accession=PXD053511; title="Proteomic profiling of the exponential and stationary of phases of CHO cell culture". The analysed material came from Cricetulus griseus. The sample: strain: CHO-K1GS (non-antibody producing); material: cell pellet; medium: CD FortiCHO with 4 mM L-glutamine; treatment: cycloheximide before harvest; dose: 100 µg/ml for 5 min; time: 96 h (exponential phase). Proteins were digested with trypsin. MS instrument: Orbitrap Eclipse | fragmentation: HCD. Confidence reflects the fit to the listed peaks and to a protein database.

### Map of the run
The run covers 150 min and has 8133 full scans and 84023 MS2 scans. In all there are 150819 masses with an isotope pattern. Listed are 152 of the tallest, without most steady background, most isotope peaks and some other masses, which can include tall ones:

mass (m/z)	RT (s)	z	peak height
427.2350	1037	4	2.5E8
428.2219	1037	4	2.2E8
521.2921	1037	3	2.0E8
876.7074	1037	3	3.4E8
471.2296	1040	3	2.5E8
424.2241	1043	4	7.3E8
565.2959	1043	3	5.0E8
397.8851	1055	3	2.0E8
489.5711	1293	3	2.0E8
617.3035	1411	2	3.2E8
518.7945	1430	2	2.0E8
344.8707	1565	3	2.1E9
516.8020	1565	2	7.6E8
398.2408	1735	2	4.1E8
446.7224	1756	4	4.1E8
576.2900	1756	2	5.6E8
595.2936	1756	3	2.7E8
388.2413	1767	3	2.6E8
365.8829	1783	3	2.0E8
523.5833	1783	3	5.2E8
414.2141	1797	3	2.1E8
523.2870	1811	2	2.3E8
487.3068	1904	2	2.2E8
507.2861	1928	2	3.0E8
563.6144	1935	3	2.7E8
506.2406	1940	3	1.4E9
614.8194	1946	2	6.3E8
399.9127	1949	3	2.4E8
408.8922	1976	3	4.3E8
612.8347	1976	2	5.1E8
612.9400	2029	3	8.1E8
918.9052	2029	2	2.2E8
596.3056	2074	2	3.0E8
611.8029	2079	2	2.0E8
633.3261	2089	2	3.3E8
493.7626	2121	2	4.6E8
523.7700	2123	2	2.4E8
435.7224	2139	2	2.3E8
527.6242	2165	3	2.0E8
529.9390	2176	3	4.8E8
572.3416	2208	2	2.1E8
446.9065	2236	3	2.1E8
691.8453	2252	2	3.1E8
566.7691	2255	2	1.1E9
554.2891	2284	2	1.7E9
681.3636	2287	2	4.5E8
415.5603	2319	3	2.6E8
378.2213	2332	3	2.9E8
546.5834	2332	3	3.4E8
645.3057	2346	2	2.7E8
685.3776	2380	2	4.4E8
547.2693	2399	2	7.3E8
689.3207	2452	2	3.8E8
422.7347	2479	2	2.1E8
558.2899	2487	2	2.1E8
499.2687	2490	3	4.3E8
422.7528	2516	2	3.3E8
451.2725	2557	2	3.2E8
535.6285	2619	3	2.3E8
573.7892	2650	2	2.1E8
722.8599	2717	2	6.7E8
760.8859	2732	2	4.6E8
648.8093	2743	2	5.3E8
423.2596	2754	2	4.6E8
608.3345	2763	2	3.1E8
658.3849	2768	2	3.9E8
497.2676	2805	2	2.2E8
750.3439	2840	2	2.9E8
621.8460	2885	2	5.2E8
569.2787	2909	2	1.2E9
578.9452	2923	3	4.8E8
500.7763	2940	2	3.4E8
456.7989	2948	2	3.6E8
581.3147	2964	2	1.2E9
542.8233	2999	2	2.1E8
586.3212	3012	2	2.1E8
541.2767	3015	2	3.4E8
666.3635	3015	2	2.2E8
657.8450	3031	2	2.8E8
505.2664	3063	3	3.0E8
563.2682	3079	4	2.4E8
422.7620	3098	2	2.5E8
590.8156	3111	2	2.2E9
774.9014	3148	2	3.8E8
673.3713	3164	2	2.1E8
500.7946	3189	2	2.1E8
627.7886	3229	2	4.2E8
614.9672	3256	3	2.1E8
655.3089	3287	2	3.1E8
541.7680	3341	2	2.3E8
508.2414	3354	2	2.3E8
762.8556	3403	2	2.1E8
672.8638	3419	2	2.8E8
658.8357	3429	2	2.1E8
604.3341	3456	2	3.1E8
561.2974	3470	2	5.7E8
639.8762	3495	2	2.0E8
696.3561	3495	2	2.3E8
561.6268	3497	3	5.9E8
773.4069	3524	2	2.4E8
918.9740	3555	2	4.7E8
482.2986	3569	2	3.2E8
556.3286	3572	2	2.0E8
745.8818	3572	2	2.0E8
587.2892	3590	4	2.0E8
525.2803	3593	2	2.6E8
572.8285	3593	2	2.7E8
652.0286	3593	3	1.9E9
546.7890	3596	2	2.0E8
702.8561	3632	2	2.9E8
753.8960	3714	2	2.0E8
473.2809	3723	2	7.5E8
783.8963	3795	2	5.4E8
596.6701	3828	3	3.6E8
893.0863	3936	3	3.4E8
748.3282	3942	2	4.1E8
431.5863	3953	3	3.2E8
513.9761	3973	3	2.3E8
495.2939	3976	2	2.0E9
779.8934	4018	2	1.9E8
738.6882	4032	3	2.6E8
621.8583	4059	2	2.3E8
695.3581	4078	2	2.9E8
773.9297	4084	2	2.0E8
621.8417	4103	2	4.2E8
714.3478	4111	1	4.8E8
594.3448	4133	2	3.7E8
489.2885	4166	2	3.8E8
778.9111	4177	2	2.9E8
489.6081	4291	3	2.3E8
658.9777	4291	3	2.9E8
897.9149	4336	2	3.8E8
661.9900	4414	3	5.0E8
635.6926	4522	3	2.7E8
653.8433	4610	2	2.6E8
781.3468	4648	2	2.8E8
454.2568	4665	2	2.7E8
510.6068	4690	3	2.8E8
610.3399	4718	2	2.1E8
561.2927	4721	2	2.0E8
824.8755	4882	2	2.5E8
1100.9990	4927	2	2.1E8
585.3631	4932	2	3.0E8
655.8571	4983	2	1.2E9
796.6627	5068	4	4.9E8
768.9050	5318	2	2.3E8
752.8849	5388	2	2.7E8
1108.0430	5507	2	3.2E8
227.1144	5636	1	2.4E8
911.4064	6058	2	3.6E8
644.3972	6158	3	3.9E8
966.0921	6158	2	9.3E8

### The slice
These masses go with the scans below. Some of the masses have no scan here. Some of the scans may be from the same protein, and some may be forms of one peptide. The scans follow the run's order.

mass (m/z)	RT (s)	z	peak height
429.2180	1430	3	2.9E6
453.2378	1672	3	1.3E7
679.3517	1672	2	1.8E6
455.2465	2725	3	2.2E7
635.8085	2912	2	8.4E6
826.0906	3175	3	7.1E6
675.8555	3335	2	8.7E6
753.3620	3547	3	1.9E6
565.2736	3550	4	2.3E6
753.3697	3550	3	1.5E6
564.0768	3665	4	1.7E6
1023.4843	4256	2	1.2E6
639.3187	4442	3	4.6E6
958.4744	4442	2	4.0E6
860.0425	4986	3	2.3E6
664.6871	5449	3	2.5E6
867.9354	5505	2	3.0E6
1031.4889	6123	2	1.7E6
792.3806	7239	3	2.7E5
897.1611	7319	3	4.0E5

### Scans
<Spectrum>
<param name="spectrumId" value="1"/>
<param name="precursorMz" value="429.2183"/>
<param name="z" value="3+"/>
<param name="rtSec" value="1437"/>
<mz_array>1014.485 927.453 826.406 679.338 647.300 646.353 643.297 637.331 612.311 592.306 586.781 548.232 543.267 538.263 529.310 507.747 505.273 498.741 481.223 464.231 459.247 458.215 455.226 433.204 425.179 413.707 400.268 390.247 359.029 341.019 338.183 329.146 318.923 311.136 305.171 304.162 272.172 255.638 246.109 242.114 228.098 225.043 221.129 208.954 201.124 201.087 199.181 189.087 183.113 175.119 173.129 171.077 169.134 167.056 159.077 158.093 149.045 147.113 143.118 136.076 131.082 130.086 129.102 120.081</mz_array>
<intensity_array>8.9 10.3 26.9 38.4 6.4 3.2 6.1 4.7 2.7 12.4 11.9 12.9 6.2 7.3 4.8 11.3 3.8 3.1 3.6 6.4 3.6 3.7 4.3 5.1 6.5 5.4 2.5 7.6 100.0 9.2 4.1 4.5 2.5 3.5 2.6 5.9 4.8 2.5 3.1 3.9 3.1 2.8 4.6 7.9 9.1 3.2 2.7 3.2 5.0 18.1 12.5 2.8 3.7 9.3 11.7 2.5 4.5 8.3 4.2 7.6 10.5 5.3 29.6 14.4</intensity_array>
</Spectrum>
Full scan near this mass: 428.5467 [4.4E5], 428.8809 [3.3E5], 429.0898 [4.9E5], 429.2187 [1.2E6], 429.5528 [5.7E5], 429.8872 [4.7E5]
Likeliest peptide: ISASTFSSDSKR
Chance of being right: 0.99
Other possibilities: -
Protein: U3 small nucleolar RNA-associated protein 18 homolog (Utp18, A0A9J7JTS5)
Fragment matches: Imm-F at 120.08 | y1-NH3 at 158.09 | a2 at 173.13 | y1 at 175.12 | b2-H2O at 183.11 | b2 at 201.12 | int(SAS-H2O) at 228.10 | int(SAS) at 246.11 | y3 at 390.25 | y7++ at 413.71 | y8-H2O++ at 455.23 | y8++ at 464.23 | y9-H2O++ at 498.74 | y4 at 505.27 | y9++ at 507.75 | y10++ at 543.27 | y11++ at 586.78 | y5 at 592.31 | y6 at 679.34 | y7 at 826.41 | y8 at 927.45 | y9 at 1014.49
Likely interfering peptide: TGHEIVVDEER/3 at m/z 428.55, with b2 at 159.08 | y2 at 304.16 | b4 at 425.18 | y3 at 433.20 | b5 at 538.26 | y4 at 548.23 | b6 at 637.33 | y5 at 647.30

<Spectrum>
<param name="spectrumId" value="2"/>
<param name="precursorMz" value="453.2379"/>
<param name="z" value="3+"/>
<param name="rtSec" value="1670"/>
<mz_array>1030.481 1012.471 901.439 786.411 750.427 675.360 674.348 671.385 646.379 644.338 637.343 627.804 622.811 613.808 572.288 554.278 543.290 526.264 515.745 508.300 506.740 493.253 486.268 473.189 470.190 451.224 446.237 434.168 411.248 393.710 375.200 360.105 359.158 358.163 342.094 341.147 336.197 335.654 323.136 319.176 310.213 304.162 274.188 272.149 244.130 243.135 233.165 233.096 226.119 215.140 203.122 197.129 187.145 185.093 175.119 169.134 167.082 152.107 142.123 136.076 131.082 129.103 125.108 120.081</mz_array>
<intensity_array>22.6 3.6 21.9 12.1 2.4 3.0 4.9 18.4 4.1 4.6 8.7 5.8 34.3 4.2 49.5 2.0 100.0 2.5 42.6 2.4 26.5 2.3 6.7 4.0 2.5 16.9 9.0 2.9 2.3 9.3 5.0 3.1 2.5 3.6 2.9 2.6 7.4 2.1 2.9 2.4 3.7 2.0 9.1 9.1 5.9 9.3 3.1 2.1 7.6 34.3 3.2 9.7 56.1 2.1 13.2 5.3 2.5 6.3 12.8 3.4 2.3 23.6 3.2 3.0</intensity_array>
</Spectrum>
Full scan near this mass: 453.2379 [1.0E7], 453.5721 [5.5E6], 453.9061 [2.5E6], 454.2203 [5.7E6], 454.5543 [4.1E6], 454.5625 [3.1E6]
Likeliest peptide: LTIEDDKPAAER
Chance of being right: 0.99
Other possibilities: -
Protein: U3 small nucleolar RNA-associated protein 18 homolog (Utp18, A0A9J7JTS5)
Fragment matches: y1 at 175.12 | a2 at 187.15 | b2-H2O at 197.13 | b2 at 215.14 | int(IE) at 243.14 | int(DK) at 244.13 | y5++ at 272.15 | y2 at 304.16 | b3-H2O at 310.21 | y6++ at 336.20 | int(EDD-H2O) at 342.09 | int(IED) at 358.16 | int(DDK) at 359.16 | int(EDD) at 360.11 | y3 at 375.20 | y7++ at 393.71 | y4 at 446.24 | y8++ at 451.22 | int(IEDD) at 473.19 | y9-H2O++ at 506.74 | y9++ at 515.75 | y5-NH3 at 526.26 | y5 at 543.29 | b5-H2O at 554.28 | y11-H2O++ at 613.81 | y11++ at 622.81 | y6 at 671.39 | y7 at 786.41 | y8 at 901.44 | y9-H2O at 1012.47 | y9 at 1030.48
Likely interfering peptide: IQNHLLPEHVR/3 at m/z 452.59, with y2 at 274.19 | y3 at 411.25 | b4 at 493.25 | y5 at 637.34 | y6 at 750.43

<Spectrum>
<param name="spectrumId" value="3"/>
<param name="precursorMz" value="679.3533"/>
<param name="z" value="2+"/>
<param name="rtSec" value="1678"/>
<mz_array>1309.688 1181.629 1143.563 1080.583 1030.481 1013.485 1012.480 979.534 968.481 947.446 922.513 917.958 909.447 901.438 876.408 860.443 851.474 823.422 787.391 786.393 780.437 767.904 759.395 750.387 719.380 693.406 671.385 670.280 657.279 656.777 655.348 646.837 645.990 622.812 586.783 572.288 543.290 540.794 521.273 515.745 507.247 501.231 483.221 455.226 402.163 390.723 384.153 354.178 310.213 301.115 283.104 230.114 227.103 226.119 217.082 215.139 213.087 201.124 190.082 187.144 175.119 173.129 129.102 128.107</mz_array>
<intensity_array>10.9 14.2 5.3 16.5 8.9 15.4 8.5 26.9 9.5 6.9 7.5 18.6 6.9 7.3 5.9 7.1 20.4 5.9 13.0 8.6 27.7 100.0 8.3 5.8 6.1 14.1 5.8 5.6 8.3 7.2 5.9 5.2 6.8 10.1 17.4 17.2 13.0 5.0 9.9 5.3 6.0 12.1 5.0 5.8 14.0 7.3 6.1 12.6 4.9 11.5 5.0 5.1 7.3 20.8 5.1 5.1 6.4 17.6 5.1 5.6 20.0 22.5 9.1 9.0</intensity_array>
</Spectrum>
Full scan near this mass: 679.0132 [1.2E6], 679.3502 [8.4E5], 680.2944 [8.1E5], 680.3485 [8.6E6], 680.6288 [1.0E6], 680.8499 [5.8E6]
Same neutral mass as scan 2, at another charge and at about the same time. The peaks in common include scan 2's b2, y1, y5, y6, y8, y9, y9++ and y11++.
Likeliest peptide: LTIEDDKPAAER
Chance of being right: 0.99
Other possibilities: -
Protein: U3 small nucleolar RNA-associated protein 18 homolog (Utp18, A0A9J7JTS5)
Fragment matches: y1 at 175.12 | a2 at 187.14 | b2 at 215.14 | b3-H2O at 310.21 | y9++ at 515.75 | y5 at 543.29 | b5 at 572.29 | y11++ at 622.81 | y6 at 671.39 | y8 at 901.44 | y9-H2O at 1012.48 | y9 at 1030.48 | y10 at 1143.56

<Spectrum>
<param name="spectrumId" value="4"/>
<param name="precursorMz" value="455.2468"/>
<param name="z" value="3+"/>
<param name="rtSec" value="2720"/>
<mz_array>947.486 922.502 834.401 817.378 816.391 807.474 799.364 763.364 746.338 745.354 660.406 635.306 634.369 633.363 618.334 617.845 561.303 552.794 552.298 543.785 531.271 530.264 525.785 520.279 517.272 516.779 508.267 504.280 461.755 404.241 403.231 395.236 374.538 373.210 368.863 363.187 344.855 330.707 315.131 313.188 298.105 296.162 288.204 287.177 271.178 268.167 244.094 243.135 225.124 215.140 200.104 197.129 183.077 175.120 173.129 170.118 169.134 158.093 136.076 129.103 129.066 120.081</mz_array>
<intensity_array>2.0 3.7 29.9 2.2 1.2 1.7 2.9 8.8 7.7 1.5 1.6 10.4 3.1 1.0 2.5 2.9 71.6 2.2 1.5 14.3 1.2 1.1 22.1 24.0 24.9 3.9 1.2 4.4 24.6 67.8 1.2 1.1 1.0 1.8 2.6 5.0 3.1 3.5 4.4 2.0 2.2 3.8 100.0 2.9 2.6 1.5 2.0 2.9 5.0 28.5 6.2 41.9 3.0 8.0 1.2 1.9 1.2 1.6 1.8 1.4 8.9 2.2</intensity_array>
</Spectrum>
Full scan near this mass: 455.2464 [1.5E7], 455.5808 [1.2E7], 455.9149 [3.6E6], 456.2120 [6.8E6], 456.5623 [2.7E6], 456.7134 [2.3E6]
Likeliest peptide: no confident match

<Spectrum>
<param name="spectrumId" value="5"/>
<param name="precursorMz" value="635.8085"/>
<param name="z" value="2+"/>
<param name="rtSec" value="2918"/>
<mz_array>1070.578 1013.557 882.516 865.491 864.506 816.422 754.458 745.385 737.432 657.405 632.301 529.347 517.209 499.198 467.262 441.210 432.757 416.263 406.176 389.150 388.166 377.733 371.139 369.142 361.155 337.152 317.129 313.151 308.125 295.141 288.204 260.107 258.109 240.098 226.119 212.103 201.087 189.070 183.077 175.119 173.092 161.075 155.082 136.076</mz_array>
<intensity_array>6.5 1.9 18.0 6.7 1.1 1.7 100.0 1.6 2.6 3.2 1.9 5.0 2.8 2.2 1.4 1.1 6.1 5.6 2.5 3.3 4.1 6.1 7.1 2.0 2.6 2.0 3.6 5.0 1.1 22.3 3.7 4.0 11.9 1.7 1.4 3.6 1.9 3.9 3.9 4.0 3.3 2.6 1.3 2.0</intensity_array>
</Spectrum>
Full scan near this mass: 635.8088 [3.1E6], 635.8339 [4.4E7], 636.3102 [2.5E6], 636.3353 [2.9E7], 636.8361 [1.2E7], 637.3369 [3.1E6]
Likeliest peptide: SGYFALGNEQGK
Chance of being right: 0.90
Other possibilities: -
Protein: U3 small nucleolar RNA-associated protein 18 homolog (Utp18, A0A9J7JTS5)
Fragment matches: Imm-Y at 136.08 | b3 at 308.13 | y6 at 632.30 | y7 at 745.39 | y8 at 816.42
Likely interfering peptide: EAGMQPQLQIR/2 at m/z 635.83, with y1 at 175.12 | b2 at 201.09 | b3 at 258.11 | y2 at 288.20 | b4 at 389.15 | y3 at 416.26 | b5 at 517.21 | y4 at 529.35 | y5 at 657.41 | y6 at 754.46 | y7 at 882.52 | y8 at 1013.56 | y9 at 1070.58

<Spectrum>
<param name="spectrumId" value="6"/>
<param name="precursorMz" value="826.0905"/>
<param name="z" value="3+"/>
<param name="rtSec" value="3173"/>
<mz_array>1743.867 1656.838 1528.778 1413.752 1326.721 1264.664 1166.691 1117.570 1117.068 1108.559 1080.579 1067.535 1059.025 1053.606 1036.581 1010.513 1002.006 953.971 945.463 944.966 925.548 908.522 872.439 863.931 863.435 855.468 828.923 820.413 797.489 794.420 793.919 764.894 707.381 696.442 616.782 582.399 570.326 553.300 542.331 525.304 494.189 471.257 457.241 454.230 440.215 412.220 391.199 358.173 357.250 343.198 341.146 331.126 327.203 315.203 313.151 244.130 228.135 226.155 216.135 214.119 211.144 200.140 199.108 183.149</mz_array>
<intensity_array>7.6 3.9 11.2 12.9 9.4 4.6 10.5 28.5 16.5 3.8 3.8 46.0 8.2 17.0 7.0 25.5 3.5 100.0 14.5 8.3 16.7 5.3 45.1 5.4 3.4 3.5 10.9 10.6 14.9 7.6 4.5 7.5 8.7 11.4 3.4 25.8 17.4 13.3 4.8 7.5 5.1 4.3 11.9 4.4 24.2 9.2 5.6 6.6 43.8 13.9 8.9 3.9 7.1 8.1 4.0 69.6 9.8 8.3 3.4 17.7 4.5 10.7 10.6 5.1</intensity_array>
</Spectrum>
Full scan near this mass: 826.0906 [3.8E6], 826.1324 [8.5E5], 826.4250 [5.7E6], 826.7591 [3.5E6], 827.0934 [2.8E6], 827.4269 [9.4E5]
Likeliest peptide: SGVVNIYSQDSC[Carbamidomethyl]LQQTNPKPIK
Chance of being right: 0.99
Other possibilities: -
Protein: U3 small nucleolar RNA-associated protein 18 homolog (Utp18, A0A9J7JTS5)
Fragment matches: int(PI-CO) at 183.15 | int(NI-CO) at 200.14 | int(PI) at 211.14 | int(VN) at 214.12 | a3 at 216.14 | int(PK) at 226.16 | int(NI) at 228.14 | b3 at 244.13 | int(TNP) at 313.15 | a4 at 315.20 | int(VNI) at 327.20 | int(SQD) at 331.13 | b4 at 343.20 | y3 at 357.25 | int(QQT) at 358.17 | int(NIY) at 391.20 | b5-NH3 at 440.22 | b5 at 457.24 | int(LQQT) at 471.26 | int(YSQD) at 494.19 | a6 at 542.33 | b6-NH3 at 553.30 | b6 at 570.33 | y5 at 582.40 | y6 at 696.44 | y12++ at 707.38 | y13++ at 764.89 | y7 at 797.49 | b8 at 820.41 | y14++ at 828.92 | y15-H2O++ at 863.44 | y15-NH3++ at 863.93 | y15++ at 872.44 | y8-NH3 at 908.52 | y8 at 925.55 | y16-H2O++ at 944.97 | y16-NH3++ at 945.46 | y16++ at 953.97 | y17-NH3++ at 1002.01 | y17++ at 1010.51 | y9-NH3 at 1036.58 | y9 at 1053.61 | y18-NH3++ at 1059.03 | y18++ at 1067.54 | y19-NH3++ at 1108.56 | y19++ at 1117.07 | y19++ isotope at 1117.57 | y10 at 1166.69 | y11 at 1326.72 | y12 at 1413.75 | y13 at 1528.78 | y14 at 1656.84 | y15 at 1743.87

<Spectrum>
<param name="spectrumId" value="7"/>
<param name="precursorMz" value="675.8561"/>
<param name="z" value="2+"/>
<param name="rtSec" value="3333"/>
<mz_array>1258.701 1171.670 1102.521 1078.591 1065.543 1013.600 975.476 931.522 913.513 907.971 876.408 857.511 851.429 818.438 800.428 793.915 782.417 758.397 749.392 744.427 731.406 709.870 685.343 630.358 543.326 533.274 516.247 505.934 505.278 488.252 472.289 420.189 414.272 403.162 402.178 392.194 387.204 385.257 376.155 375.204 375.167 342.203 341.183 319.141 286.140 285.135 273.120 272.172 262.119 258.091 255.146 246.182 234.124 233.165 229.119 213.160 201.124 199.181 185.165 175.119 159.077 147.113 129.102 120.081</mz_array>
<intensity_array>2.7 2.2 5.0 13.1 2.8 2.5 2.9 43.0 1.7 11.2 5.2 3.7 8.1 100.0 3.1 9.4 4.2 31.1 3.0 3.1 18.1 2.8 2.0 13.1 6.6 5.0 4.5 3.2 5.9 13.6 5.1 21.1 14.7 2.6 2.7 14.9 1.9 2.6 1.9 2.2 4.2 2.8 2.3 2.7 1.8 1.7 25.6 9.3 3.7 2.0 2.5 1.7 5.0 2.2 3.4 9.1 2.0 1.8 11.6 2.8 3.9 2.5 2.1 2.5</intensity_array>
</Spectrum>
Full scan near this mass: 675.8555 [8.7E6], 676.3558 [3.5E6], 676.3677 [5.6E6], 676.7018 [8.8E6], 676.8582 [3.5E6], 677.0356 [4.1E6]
Likeliest peptide: TGNFISTSASLPR
Chance of being right: 0.99
Other possibilities: -
Protein: U3 small nucleolar RNA-associated protein 18 homolog (Utp18, A0A9J7JTS5)
Fragment matches: Imm-F at 120.08 | b2 at 159.08 | y1 at 175.12 | int(IS) at 201.12 | int(NF-CO) at 234.12 | y2-NH3 at 255.15 | int(NF) at 262.12 | y2 at 272.17 | b3 at 273.12 | int(GNF) at 319.14 | int(NFI) at 375.20 | y3 at 385.26 | a4 at 392.19 | b4-H2O at 402.18 | b4-NH3 at 403.16 | b4 at 420.19 | y4 at 472.29 | a5 at 505.28 | b5-NH3 at 516.25 | b5 at 533.27 | y5 at 543.33 | y6 at 630.36 | y7 at 731.41 | y8-H2O at 800.43 | y8 at 818.44 | y9-H2O at 913.51 | y9 at 931.52 | y10 at 1078.59
Likely interfering peptide: VLLDAPC[Carbamidomethyl]SGTGVISKDPAVK/3 at m/z 676.37, with y1 at 147.11 | b2 at 213.16 | y2 at 246.18 | y4 at 414.27 | y7 at 744.43 | y8 at 857.51 | y10 at 1013.60 | y12 at 1171.67 | y13 at 1258.70

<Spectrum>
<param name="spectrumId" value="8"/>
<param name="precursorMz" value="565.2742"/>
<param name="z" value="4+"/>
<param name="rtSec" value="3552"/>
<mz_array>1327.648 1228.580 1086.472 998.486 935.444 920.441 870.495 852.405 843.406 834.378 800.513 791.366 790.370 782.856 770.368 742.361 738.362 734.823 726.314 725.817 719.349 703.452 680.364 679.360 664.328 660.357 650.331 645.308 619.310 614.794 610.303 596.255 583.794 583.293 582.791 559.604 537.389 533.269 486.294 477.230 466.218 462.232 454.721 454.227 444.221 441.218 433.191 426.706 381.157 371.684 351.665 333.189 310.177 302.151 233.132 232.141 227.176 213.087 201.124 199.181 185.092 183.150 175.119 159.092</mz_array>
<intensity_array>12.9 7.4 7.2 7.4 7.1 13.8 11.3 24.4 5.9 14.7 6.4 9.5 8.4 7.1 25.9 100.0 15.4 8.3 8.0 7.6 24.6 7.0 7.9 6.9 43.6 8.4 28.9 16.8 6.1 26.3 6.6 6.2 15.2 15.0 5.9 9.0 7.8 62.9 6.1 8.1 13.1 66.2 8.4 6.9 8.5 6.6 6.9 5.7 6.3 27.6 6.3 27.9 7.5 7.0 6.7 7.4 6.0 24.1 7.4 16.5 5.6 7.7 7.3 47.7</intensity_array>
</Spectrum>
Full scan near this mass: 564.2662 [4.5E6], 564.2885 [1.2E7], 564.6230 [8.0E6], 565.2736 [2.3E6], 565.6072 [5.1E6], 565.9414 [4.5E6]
Likeliest peptide: LKEEFQHAMGGVPDWAETGR
Chance of being right: 0.90
Other possibilities: -
Protein: U3 small nucleolar RNA-associated protein 18 homolog (Utp18, A0A9J7JTS5)
Fragment matches: Imm-W at 159.09 | y1 at 175.12 | int(PD-CO) at 185.09 | int(PD) at 213.09 | y2 at 232.14 | y3 at 333.19 | y6-NH3++ at 351.67 | y4-H2O at 444.22 | y4 at 462.23 | y8++ at 466.22 | y5 at 533.27 | b11++ at 614.79 | b12++ at 664.33 | y6 at 719.35 | b14++ at 770.37 | y7 at 834.38 | b11 at 1228.58 | b12 at 1327.65
Likely interfering peptide: LLDHMQNTPGFMYK/3 at m/z 565.61, with b2 at 227.18 | y2 at 310.18 | y3 at 441.22 | b5 at 610.30 | y5 at 645.31 | b6 at 738.36 | y6 at 742.36 | y7 at 843.41 | b7 at 852.41

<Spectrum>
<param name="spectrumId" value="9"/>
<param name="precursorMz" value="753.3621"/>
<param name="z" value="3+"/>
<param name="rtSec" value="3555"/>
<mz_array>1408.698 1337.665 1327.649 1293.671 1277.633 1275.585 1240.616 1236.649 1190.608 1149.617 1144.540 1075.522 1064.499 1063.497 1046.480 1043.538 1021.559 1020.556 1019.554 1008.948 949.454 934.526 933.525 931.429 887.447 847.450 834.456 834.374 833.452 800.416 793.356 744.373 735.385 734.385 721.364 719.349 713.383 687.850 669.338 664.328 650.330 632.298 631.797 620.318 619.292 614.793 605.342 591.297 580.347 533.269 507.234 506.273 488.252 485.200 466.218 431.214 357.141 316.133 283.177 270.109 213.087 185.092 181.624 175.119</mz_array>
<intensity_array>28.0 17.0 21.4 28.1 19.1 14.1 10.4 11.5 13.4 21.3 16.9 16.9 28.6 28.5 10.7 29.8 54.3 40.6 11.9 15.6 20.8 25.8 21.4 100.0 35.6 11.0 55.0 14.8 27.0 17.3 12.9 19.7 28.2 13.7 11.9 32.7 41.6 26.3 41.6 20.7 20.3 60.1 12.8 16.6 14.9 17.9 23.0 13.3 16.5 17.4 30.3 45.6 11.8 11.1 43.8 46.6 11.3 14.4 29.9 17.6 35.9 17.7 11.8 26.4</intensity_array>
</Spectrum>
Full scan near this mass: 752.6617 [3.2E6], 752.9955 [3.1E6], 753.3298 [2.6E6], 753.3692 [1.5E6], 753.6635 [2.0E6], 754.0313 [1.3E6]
Same neutral mass as scan 8, at another charge and at about the same time. The peaks in common include that scan's b11++, b12, b12++, y1, y5, y6, y7 and y8++.
Likeliest peptide: LKEEFQHAMGGVPDWAETGR
Chance of being right: 0.90
Other possibilities: -
Protein: U3 small nucleolar RNA-associated protein 18 homolog (Utp18, A0A9J7JTS5)
Fragment matches: y1 at 175.12 | y8++ at 466.22 | y9-NH3++ at 507.23 | y5 at 533.27 | b11++ at 614.79 | b12++ at 664.33 | y6 at 719.35 | y7 at 834.37 | y8 at 931.43 | y18++ at 1008.95 | y11 at 1144.54 | y12 at 1275.59 | b12 at 1327.65
Likely interfering peptide: EGIC[Carbamidomethyl]GSC[Carbamidomethyl]AMNINGGNTLAC[Carbamidomethyl]TR/3 at m/z 752.66, with y5 at 620.32 | y6 at 721.36 | y9 at 949.45 | y10 at 1063.50

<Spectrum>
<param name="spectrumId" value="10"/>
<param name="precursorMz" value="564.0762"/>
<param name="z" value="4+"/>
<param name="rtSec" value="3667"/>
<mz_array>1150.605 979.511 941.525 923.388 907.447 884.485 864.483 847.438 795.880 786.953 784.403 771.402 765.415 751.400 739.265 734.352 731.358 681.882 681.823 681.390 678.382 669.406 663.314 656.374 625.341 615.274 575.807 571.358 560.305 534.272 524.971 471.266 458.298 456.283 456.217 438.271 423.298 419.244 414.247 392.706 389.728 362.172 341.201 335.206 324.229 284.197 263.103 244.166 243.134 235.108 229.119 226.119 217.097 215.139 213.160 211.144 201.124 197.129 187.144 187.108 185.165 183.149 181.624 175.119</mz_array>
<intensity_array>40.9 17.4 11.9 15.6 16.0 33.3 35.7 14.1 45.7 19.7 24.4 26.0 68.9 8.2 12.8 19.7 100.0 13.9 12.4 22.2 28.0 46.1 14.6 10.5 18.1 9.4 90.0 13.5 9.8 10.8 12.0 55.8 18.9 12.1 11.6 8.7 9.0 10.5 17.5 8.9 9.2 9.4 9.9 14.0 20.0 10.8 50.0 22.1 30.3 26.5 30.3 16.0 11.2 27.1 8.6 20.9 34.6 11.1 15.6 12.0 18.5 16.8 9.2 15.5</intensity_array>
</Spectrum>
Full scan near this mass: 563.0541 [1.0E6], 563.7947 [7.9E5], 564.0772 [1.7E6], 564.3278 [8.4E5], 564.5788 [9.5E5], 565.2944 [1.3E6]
Likeliest peptide: VDKLPQPLIVPQC[Carbamidomethyl]HTVLAPK
Chance of being right: 0.90
Other possibilities: -
Protein: Putative tRNA (cytidine(32)/guanosine(34)-2'-O)-methyltransferase (FTSJ1, A0A061I111)
Fragment matches: a2 at 187.11 | y2 at 244.17 | int(VLA) at 284.20 | int(PLI) at 324.23 | b6++ at 341.20 | b7++ at 389.73 | int(PLIV) at 423.30 | b4-H2O at 438.27 | b4 at 456.28 | y14+++ at 524.97 | y10++ at 575.81 | y11++ at 625.34 | b6 at 681.39 | y12++ at 681.88 | y14++ at 786.95 | y10 at 1150.61

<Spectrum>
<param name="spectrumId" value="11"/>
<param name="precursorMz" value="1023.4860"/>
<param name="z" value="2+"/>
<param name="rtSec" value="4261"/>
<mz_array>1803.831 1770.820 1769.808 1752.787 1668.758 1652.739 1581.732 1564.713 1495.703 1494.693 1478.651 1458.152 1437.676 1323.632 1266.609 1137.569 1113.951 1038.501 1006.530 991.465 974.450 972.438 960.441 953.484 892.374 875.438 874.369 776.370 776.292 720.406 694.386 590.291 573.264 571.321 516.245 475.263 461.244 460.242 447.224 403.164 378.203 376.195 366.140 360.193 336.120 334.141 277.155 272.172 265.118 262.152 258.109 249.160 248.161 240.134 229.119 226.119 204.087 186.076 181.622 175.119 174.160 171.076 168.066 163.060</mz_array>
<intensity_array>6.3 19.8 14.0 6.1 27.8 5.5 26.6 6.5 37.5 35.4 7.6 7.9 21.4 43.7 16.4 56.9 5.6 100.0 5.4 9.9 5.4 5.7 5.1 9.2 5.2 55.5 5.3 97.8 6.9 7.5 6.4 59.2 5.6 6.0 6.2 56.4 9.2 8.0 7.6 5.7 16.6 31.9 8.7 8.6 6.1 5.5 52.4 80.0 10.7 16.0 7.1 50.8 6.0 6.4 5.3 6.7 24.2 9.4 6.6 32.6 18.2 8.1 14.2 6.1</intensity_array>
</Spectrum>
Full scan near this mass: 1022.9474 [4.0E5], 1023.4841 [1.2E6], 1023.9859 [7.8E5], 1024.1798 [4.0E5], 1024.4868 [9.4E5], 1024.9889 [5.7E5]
Likeliest peptide: IYTSSGNGEVYVWDVNSR
Chance of being right: 0.99
Other possibilities: -
Protein: U3 small nucleolar RNA-associated protein 18 homolog (Utp18, A0A9J7JTS5)
Fragment matches: y1 at 175.12 | int(EV) at 229.12 | a2 at 249.16 | y2 at 262.15 | int(YT) at 265.12 | b2 at 277.16 | b3-H2O at 360.19 | y3 at 376.20 | b3 at 378.20 | b4-H2O at 447.22 | y4 at 475.26 | y5-NH3 at 573.26 | y5 at 590.29 | y6 at 776.37 | y7 at 875.44 | b9-NH3 at 892.37 | y8 at 1038.50 | y9 at 1137.57 | y10 at 1266.61 | y11 at 1323.63 | y12 at 1437.68 | y13 at 1494.69 | y13 isotope at 1495.70 | y14-NH3 at 1564.71 | y14 at 1581.73 | y15 at 1668.76 | y16-NH3 at 1752.79 | y16 at 1769.81 | y16 isotope at 1770.82

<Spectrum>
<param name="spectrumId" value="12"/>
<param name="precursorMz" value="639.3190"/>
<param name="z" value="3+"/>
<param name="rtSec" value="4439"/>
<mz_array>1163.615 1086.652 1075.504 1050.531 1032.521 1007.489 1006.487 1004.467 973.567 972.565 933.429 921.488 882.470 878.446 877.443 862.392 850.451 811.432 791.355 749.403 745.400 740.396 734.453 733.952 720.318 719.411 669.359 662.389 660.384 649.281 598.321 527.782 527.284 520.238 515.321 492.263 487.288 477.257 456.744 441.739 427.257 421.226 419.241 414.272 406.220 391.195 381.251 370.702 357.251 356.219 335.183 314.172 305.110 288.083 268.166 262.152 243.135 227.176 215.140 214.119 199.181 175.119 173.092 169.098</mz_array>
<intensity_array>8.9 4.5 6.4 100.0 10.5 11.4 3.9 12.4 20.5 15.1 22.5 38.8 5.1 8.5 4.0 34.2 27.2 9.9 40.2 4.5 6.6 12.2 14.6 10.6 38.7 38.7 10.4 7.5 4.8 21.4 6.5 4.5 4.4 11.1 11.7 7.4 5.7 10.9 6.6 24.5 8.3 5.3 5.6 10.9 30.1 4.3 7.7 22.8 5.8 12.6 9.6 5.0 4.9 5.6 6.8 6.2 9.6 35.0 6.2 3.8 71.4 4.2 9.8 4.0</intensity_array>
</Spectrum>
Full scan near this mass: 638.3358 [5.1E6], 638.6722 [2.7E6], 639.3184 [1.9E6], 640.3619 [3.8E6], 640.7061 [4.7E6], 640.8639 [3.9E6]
Likeliest peptide: TAPSAVTAAAAAAAAAEEESR
Chance of being right: 0.99
Other possibilities: -
Protein: U3 small nucleolar RNA-associated protein 18 homolog (Utp18, A0A9J7JTS5)
Fragment matches: b2 at 173.09 | y1 at 175.12 | int(AAA) at 214.12 | y2 at 262.15 | y3 at 391.20 | y4 at 520.24 | b6 at 527.28 | y5 at 649.28 | y6 at 720.32 | y7 at 791.36 | y8 at 862.39 | y9 at 933.43 | y10 at 1004.47 | y11 at 1075.50
Likely interfering peptide: IIEAMGFTGPLK/2 at m/z 638.85, with b2 at 227.18 | b3 at 356.22 | y3 at 357.25 | y4 at 414.27 | b4 at 427.26 | y5 at 515.32 | y6 at 662.39 | y7 at 719.41 | y8 at 850.45 | y9 at 921.49 | y10 at 1050.53 | y11 at 1163.62

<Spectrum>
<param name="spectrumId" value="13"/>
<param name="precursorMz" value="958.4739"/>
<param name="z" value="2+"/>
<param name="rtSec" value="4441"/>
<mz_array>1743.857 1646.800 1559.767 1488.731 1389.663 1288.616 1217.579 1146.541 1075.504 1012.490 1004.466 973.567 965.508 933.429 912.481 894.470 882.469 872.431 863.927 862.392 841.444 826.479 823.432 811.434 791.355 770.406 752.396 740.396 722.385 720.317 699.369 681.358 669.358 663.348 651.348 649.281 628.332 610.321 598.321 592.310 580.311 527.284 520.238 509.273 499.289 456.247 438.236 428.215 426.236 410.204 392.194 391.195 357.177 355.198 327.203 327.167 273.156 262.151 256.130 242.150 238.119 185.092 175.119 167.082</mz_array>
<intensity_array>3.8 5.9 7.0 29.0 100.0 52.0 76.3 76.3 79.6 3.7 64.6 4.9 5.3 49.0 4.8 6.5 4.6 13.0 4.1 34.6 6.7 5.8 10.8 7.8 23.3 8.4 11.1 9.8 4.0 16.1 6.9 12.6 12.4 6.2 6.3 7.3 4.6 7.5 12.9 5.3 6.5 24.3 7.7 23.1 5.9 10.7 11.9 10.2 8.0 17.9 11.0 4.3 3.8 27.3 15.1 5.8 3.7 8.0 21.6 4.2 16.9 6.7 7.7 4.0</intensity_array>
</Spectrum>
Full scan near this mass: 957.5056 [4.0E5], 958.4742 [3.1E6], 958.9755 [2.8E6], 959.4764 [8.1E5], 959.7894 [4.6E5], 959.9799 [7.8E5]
Same neutral mass as scan 12, at another charge and at about the same time. Shared peaks include that scan's y4, y5, y6, y7, y8, y9, y10 and y11.
Likeliest peptide: TAPSAVTAAAAAAAAAEEESR
Chance of being right: 0.99
Other possibilities: -
Protein: U3 small nucleolar RNA-associated protein 18 homolog (Utp18, A0A9J7JTS5)
Fragment matches: int(PS-H2O) at 167.08 | y1 at 175.12 | int(PS) at 185.09 | int(APS-H2O) at 238.12 | a3 at 242.15 | int(APS) at 256.13 | y2 at 262.15 | int(APSA) at 327.17 | int(PSAV) at 355.20 | b4 at 357.18 | y3 at 391.20 | b5-H2O at 410.20 | b5 at 428.22 | int(PSAVT) at 456.25 | a6 at 499.29 | b6-H2O at 509.27 | y4 at 520.24 | b6 at 527.28 | b7-H2O at 610.32 | b7 at 628.33 | y5 at 649.28 | b8-H2O at 681.36 | b8 at 699.37 | y6 at 720.32 | b9-H2O at 752.40 | b9 at 770.41 | y7 at 791.36 | b10-H2O at 823.43 | b10 at 841.44 | y8 at 862.39 | y19++ at 872.43 | b11-H2O at 894.47 | b11 at 912.48 | y9 at 933.43 | b12-H2O at 965.51 | y10 at 1004.47 | y11 at 1075.50 | y12 at 1146.54 | y13 at 1217.58 | y14 at 1288.62 | y15 at 1389.66 | y16 at 1488.73 | y17 at 1559.77 | y18 at 1646.80 | y19 at 1743.86

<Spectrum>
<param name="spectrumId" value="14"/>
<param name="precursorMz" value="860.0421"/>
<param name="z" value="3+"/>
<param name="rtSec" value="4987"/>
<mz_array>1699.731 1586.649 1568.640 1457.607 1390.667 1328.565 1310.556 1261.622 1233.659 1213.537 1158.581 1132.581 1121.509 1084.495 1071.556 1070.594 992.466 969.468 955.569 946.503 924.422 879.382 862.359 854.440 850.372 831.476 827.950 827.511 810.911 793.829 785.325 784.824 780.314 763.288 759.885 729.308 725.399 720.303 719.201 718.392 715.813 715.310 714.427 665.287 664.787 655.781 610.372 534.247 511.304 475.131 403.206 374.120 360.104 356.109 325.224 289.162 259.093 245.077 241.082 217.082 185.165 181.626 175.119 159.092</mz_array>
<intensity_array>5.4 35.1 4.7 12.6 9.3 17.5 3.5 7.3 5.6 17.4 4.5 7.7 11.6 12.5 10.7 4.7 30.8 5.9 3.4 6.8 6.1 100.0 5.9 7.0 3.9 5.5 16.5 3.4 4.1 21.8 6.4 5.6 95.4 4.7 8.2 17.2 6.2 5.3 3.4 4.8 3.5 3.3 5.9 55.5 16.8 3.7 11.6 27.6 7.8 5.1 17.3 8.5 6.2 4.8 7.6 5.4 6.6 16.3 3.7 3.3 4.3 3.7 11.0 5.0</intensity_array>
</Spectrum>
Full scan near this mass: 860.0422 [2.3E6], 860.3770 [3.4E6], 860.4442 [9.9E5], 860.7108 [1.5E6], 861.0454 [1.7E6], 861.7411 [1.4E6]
Likeliest peptide: KPVWVDEDDEDEEIVDMMNNR
Chance of being right: 0.99
Other possibilities: -
Protein: U3 small nucleolar RNA-associated protein 18 homolog (Utp18, A0A9J7JTS5)
Fragment matches: Imm-W at 159.09 | y1 at 175.12 | int(DE-CO) at 217.08 | int(EE-H2O) at 241.08 | int(DE) at 245.08 | int(EE) at 259.09 | y2 at 289.16 | b3 at 325.22 | int(EDE-H2O) at 356.11 | int(DED) at 360.10 | int(EDE) at 374.12 | y3 at 403.21 | int(DEDD) at 475.13 | b4 at 511.30 | y4 at 534.25 | b5 at 610.37 | b11-H2O++ at 655.78 | b11++ at 664.79 | y5 at 665.29 | b12-H2O++ at 720.30 | b6 at 725.40 | b12++ at 729.31 | y6-NH3 at 763.29 | y6 at 780.31 | b13-H2O++ at 784.82 | b13-H2O++ isotope at 785.33 | b13++ at 793.83 | b14++ at 850.37 | b7 at 854.44 | y7-NH3 at 862.36 | y7 at 879.38 | b8 at 969.47 | y8 at 992.47 | b9 at 1084.50 | y9 at 1121.51 | b10 at 1213.54 | b11-H2O at 1310.56 | b11 at 1328.57 | b12 at 1457.61 | b13-H2O at 1568.64 | b13 at 1586.65 | b14 at 1699.73
Likely interfering peptide: FAQQQTGYPPQVYDQINQIAIR/3 at m/z 860.11, with y6 at 714.43 | y7 at 827.51 | b8 at 924.42 | y8 at 955.57 | y9 at 1070.59 | y10 at 1233.66

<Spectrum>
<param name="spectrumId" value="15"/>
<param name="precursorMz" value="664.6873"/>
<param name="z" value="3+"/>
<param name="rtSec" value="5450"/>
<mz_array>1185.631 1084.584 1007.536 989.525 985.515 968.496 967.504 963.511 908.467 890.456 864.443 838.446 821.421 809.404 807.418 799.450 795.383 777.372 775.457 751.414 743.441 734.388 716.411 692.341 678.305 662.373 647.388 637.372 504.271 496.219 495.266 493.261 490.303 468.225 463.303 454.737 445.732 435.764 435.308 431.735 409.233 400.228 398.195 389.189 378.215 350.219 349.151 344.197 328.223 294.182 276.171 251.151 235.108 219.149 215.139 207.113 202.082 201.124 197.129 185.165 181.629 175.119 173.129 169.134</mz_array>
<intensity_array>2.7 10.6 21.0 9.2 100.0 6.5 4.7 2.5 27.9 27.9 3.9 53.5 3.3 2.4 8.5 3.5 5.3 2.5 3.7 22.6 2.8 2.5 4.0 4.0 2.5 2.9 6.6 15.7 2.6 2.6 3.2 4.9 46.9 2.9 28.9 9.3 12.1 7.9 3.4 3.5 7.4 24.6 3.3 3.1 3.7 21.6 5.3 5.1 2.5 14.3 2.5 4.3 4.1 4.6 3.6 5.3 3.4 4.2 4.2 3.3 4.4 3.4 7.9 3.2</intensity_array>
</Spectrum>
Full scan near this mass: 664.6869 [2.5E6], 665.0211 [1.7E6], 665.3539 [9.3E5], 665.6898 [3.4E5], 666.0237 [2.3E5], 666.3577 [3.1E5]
Likeliest peptide: LVHLPSC[Carbamidomethyl]TVFSNFPVFK
Chance of being right: 0.99
Other possibilities: -
Protein: U3 small nucleolar RNA-associated protein 18 homolog (Utp18, A0A9J7JTS5)
Fragment matches: int(TV-CO) at 173.13 | a2 at 185.17 | y3++ at 197.13 | int(TV) at 201.12 | int(SN) at 202.08 | int(FS-CO) at 207.11 | int(FS) at 235.11 | int(HL) at 251.15 | y2-H2O at 276.17 | y2 at 294.18 | int(FPV) at 344.20 | int(FSN) at 349.15 | b3 at 350.22 | a4 at 435.31 | b8-H2O++ at 445.73 | b8++ at 454.74 | b4 at 463.30 | y4 at 490.30 | y8++ at 493.26 | b9-H2O++ at 495.27 | int(FSNF) at 496.22 | b9++ at 504.27 | y5 at 637.37 | b6 at 647.39 | y6-NH3 at 734.39 | y6 at 751.41 | b7 at 807.42 | y7-NH3 at 821.42 | y7 at 838.45 | y15++ at 890.46 | b8 at 908.47 | y8-H2O at 967.50 | y8-NH3 at 968.50 | y8 at 985.52 | b9-H2O at 989.53 | b9 at 1007.54 | y9 at 1084.58 | y10 at 1185.63

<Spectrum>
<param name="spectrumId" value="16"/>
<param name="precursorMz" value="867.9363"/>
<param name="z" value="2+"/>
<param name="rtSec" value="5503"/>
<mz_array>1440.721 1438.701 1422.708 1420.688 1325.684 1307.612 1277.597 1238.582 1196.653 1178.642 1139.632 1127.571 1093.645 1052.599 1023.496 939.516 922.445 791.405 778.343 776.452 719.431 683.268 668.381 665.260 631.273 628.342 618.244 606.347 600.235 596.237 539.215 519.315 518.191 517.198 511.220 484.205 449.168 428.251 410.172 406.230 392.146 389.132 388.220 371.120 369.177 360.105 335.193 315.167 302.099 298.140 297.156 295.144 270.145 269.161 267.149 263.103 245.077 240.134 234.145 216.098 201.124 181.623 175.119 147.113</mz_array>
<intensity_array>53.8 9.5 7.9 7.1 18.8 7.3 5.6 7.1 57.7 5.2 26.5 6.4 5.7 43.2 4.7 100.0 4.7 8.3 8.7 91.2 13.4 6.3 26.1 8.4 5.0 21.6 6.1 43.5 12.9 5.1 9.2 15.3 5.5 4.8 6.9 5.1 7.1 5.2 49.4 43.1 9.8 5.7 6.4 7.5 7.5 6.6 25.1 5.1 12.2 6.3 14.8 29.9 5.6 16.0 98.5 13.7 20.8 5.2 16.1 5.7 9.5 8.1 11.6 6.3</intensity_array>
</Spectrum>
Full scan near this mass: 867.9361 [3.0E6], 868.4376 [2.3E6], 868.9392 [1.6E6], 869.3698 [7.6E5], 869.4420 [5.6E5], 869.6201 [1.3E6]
Likeliest peptide: FFDEGSLYGLSIATSK
Chance of being right: 0.99
Other possibilities: -
Protein: U3 small nucleolar RNA-associated protein 18 homolog (Utp18, A0A9J7JTS5)
Fragment matches: y1 at 147.11 | int(SL) at 201.12 | y2 at 234.15 | int(DE) at 245.08 | int(FD) at 263.10 | a2 at 267.15 | b2 at 295.14 | int(DEG) at 302.10 | y3 at 335.19 | y4-H2O at 388.22 | int(DEGS) at 389.13 | int(FDE) at 392.15 | y4 at 406.23 | b3 at 410.17 | int(FDEG) at 449.17 | a4 at 511.22 | y5 at 519.32 | b4 at 539.22 | b5 at 596.24 | y6 at 606.35 | b6-H2O at 665.26 | b6 at 683.27 | y7 at 719.43 | y8 at 776.45 | b7-H2O at 778.34 | y9 at 939.52 | y10 at 1052.60 | y11 at 1139.63 | y12-H2O at 1178.64 | y12 at 1196.65 | y14-H2O at 1422.71 | y14 at 1440.72

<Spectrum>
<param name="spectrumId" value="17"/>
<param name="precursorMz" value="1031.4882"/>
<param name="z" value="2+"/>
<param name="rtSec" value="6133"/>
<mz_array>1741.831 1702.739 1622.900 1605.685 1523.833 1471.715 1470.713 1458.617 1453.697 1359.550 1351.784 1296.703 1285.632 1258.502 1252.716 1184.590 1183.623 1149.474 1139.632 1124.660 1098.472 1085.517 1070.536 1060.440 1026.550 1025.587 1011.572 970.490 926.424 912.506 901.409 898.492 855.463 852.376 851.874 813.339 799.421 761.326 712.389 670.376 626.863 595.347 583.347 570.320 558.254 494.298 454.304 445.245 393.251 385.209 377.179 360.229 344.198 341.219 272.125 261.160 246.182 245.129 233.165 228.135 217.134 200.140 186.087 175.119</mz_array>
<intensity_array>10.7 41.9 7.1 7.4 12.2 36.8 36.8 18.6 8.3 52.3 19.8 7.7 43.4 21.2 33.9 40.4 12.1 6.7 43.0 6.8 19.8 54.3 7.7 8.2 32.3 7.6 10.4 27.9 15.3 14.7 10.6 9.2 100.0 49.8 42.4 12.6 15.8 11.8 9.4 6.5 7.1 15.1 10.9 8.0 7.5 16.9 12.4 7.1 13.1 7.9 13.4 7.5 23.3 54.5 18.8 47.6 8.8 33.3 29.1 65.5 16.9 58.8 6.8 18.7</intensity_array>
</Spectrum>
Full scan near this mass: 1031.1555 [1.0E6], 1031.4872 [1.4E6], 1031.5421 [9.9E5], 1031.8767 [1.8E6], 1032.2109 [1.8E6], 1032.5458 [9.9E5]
Likeliest peptide: FIVPFVTC[Carbamidomethyl]GDLSAYDSDR
Chance of being right: 0.99
Other possibilities: -
Protein: Putative tRNA (cytidine(32)/guanosine(34)-2'-O)-methyltransferase (FTSJ1, A0A061I111)
Fragment matches: y1 at 175.12 | a2 at 233.17 | b2 at 261.16 | int(VPF) at 344.20 | b3 at 360.23 | y3 at 377.18 | int(PFVT) at 445.25 | y7 at 813.34 | y15++ at 851.87 | y15++ isotope at 852.38 | y16++ at 901.41 | y8 at 926.42 | y10 at 1098.47 | y11 at 1258.50 | y12 at 1359.55 | y13 at 1458.62 | y14 at 1605.69 | y15 at 1702.74
Likely interfering peptide: NIILEEGKEILVGDVGQTVDDPYTTFVK/3 at m/z 1031.54, with b2 at 228.14 | y2 at 246.18 | b3 at 341.22 | y3 at 393.25 | b4 at 454.30 | y4 at 494.30 | b5 at 583.35 | y5 at 595.35 | b6 at 712.39 | y7 at 855.46 | y8 at 970.49 | b9 at 1026.55 | y9 at 1085.52 | b10 at 1139.63 | y10 at 1184.59 | b11 at 1252.72 | y11 at 1285.63 | b12 at 1351.78 | y13 at 1470.71 | b14 at 1523.83 | b15 at 1622.90 | y16 at 1741.83

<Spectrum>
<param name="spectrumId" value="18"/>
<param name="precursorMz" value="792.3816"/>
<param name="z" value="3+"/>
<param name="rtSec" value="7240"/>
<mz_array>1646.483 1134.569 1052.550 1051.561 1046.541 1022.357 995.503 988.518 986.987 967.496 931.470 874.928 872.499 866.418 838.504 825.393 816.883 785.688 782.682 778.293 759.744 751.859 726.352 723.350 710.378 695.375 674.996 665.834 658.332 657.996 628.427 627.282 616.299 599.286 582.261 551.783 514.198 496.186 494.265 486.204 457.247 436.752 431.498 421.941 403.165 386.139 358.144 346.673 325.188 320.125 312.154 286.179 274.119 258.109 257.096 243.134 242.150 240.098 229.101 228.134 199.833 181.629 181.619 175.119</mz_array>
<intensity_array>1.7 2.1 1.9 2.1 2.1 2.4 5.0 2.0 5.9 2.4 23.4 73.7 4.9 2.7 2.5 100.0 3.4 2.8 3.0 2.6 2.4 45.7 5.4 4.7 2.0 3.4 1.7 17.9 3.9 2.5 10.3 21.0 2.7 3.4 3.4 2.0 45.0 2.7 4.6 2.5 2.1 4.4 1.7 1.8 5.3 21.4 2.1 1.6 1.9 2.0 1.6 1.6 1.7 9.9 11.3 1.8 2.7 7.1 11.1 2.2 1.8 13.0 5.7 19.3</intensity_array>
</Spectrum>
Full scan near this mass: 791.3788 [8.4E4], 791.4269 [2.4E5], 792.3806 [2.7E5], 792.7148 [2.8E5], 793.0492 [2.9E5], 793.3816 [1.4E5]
Likeliest peptide: C[Pyro-carbamidomethyl]LEQLVFGDVEDDEDALLRR
Chance of being right: 0.75
Other possibilities: -
Protein: U3 small nucleolar RNA-associated protein 18 homolog (Utp18, A0A9J7JTS5), if the peptide is right
Fragment matches: y1 at 175.12 | a2 at 229.10 | int(EQ-H2O) at 240.10 | int(QL) at 242.15 | int(LE) at 243.13 | b2 at 257.10 | int(EQ) at 258.11 | int(FGD) at 320.13 | a3 at 358.14 | b3 at 386.14 | y7++ at 436.75 | a4 at 486.20 | y8++ at 494.27 | b4-H2O at 496.19 | b4 at 514.20 | y9++ at 551.78 | a5 at 599.29 | y10++ at 616.30 | b5 at 627.28 | y5 at 628.43 | y11++ at 665.83 | y12++ at 723.35 | b6 at 726.35 | y13++ at 751.86 | y14-NH3++ at 816.88 | y14++ at 825.39 | y15-NH3++ at 866.42 | y7 at 872.50 | y15++ at 874.93 | y16++ at 931.47 | y17-NH3++ at 986.99 | y17++ at 995.50

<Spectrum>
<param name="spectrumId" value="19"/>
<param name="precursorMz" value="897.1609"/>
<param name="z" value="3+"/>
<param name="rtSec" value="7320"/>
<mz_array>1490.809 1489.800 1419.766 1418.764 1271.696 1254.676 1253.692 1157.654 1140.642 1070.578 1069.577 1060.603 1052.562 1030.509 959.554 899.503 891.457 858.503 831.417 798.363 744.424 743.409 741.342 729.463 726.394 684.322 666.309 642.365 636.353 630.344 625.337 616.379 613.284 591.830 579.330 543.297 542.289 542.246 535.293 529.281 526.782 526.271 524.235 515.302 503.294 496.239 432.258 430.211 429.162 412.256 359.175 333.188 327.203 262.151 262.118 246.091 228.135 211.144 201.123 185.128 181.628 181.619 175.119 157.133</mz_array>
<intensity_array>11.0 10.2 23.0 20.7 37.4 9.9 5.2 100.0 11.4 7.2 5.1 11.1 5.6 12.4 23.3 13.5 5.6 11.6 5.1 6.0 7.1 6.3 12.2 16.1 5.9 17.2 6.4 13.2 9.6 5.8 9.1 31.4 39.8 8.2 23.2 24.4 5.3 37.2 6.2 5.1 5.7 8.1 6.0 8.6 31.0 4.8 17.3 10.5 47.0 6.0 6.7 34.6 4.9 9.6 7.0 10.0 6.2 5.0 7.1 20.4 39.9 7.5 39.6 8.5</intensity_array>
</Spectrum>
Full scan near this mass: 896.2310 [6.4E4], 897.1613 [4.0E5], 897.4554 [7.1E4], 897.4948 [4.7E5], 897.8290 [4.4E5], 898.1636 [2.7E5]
Likeliest peptide: AIMNLVTGVTSLAFNPTTEILAVASR
Chance of being right: 0.99
Other possibilities: -
Protein: U3 small nucleolar RNA-associated protein 18 homolog (Utp18, A0A9J7JTS5)
Fragment matches: a2 at 157.13 | y1 at 175.12 | b2 at 185.13 | int(VT) at 201.12 | int(NL) at 228.14 | int(MN) at 246.09 | int(FN) at 262.12 | y2 at 262.15 | int(NLV) at 327.20 | y3 at 333.19 | int(IMN) at 359.18 | b4 at 430.21 | y4 at 432.26 | y5 at 503.29 | a5 at 515.30 | b5-NH3 at 526.27 | b5 at 543.30 | y11++ at 579.33 | y6 at 616.38 | b6-NH3 at 625.34 | y12++ at 636.35 | b6 at 642.37 | y7 at 729.46 | b7 at 743.41 | y8 at 858.50 | b9 at 899.50 | y9 at 959.55 | y10 at 1060.60 | b11-H2O at 1069.58 | y11 at 1157.65 | b13-H2O at 1253.69 | b13-NH3 at 1254.68 | b13 at 1271.70 | b14 at 1418.76 | b14 isotope at 1419.77 | y14 at 1489.80 | y14 isotope at 1490.81

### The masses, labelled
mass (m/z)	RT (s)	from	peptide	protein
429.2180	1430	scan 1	ISASTFSSDSKR	Utp18
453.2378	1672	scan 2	LTIEDDKPAAER	Utp18
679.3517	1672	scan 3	LTIEDDKPAAER	Utp18
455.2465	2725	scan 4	not assigned	-
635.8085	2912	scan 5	SGYFALGNEQGK	Utp18
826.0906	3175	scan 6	SGVVNIYSQDSC[Carbamidomethyl]LQQTNPKPIK	Utp18
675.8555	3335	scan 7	TGNFISTSASLPR	Utp18
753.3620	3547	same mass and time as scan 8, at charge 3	LKEEFQHAMGGVPDWAETGR	Utp18
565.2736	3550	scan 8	LKEEFQHAMGGVPDWAETGR	Utp18
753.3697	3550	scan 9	LKEEFQHAMGGVPDWAETGR	Utp18
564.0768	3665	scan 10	VDKLPQPLIVPQC[Carbamidomethyl]HTVLAPK	FTSJ1
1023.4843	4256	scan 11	IYTSSGNGEVYVWDVNSR	Utp18
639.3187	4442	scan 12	TAPSAVTAAAAAAAAAEEESR	Utp18
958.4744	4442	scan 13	TAPSAVTAAAAAAAAAEEESR	Utp18
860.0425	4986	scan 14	KPVWVDEDDEDEEIVDMMNNR	Utp18
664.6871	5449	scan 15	LVHLPSC[Carbamidomethyl]TVFSNFPVFK	Utp18
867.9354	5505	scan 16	FFDEGSLYGLSIATSK	Utp18
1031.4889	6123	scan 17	FIVPFVTC[Carbamidomethyl]GDLSAYDSDR	FTSJ1
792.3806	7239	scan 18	C[Pyro-carbamidomethyl]LEQLVFGDVEDDEDALLRR (uncertain)	Utp18, if the peptide is right
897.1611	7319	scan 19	AIMNLVTGVTSLAFNPTTEILAVASR	Utp18

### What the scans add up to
- Scans 1, 2, 3, 5, 6, 7, 8, 9, 11, 12, 13, 14, 15, 16 and 19: 12 peptides of U3 small nucleolar RNA-associated protein 18 homolog (Utp18, A0A9J7JTS5). These scans cover residues 65-85, 92-103, 153-173, 196-215, 236-248, 400-429, 435-450, 461-508, 516-532 and 548-559 of its 571 residues. Scan 18 may belong here too.
- Scans 10 and 17: 2 peptides of Putative tRNA (cytidine(32)/guanosine(34)-2'-O)-methyltransferase (FTSJ1, A0A061I111). These scans cover residues 323-340 and 392-411 of its 422 residues.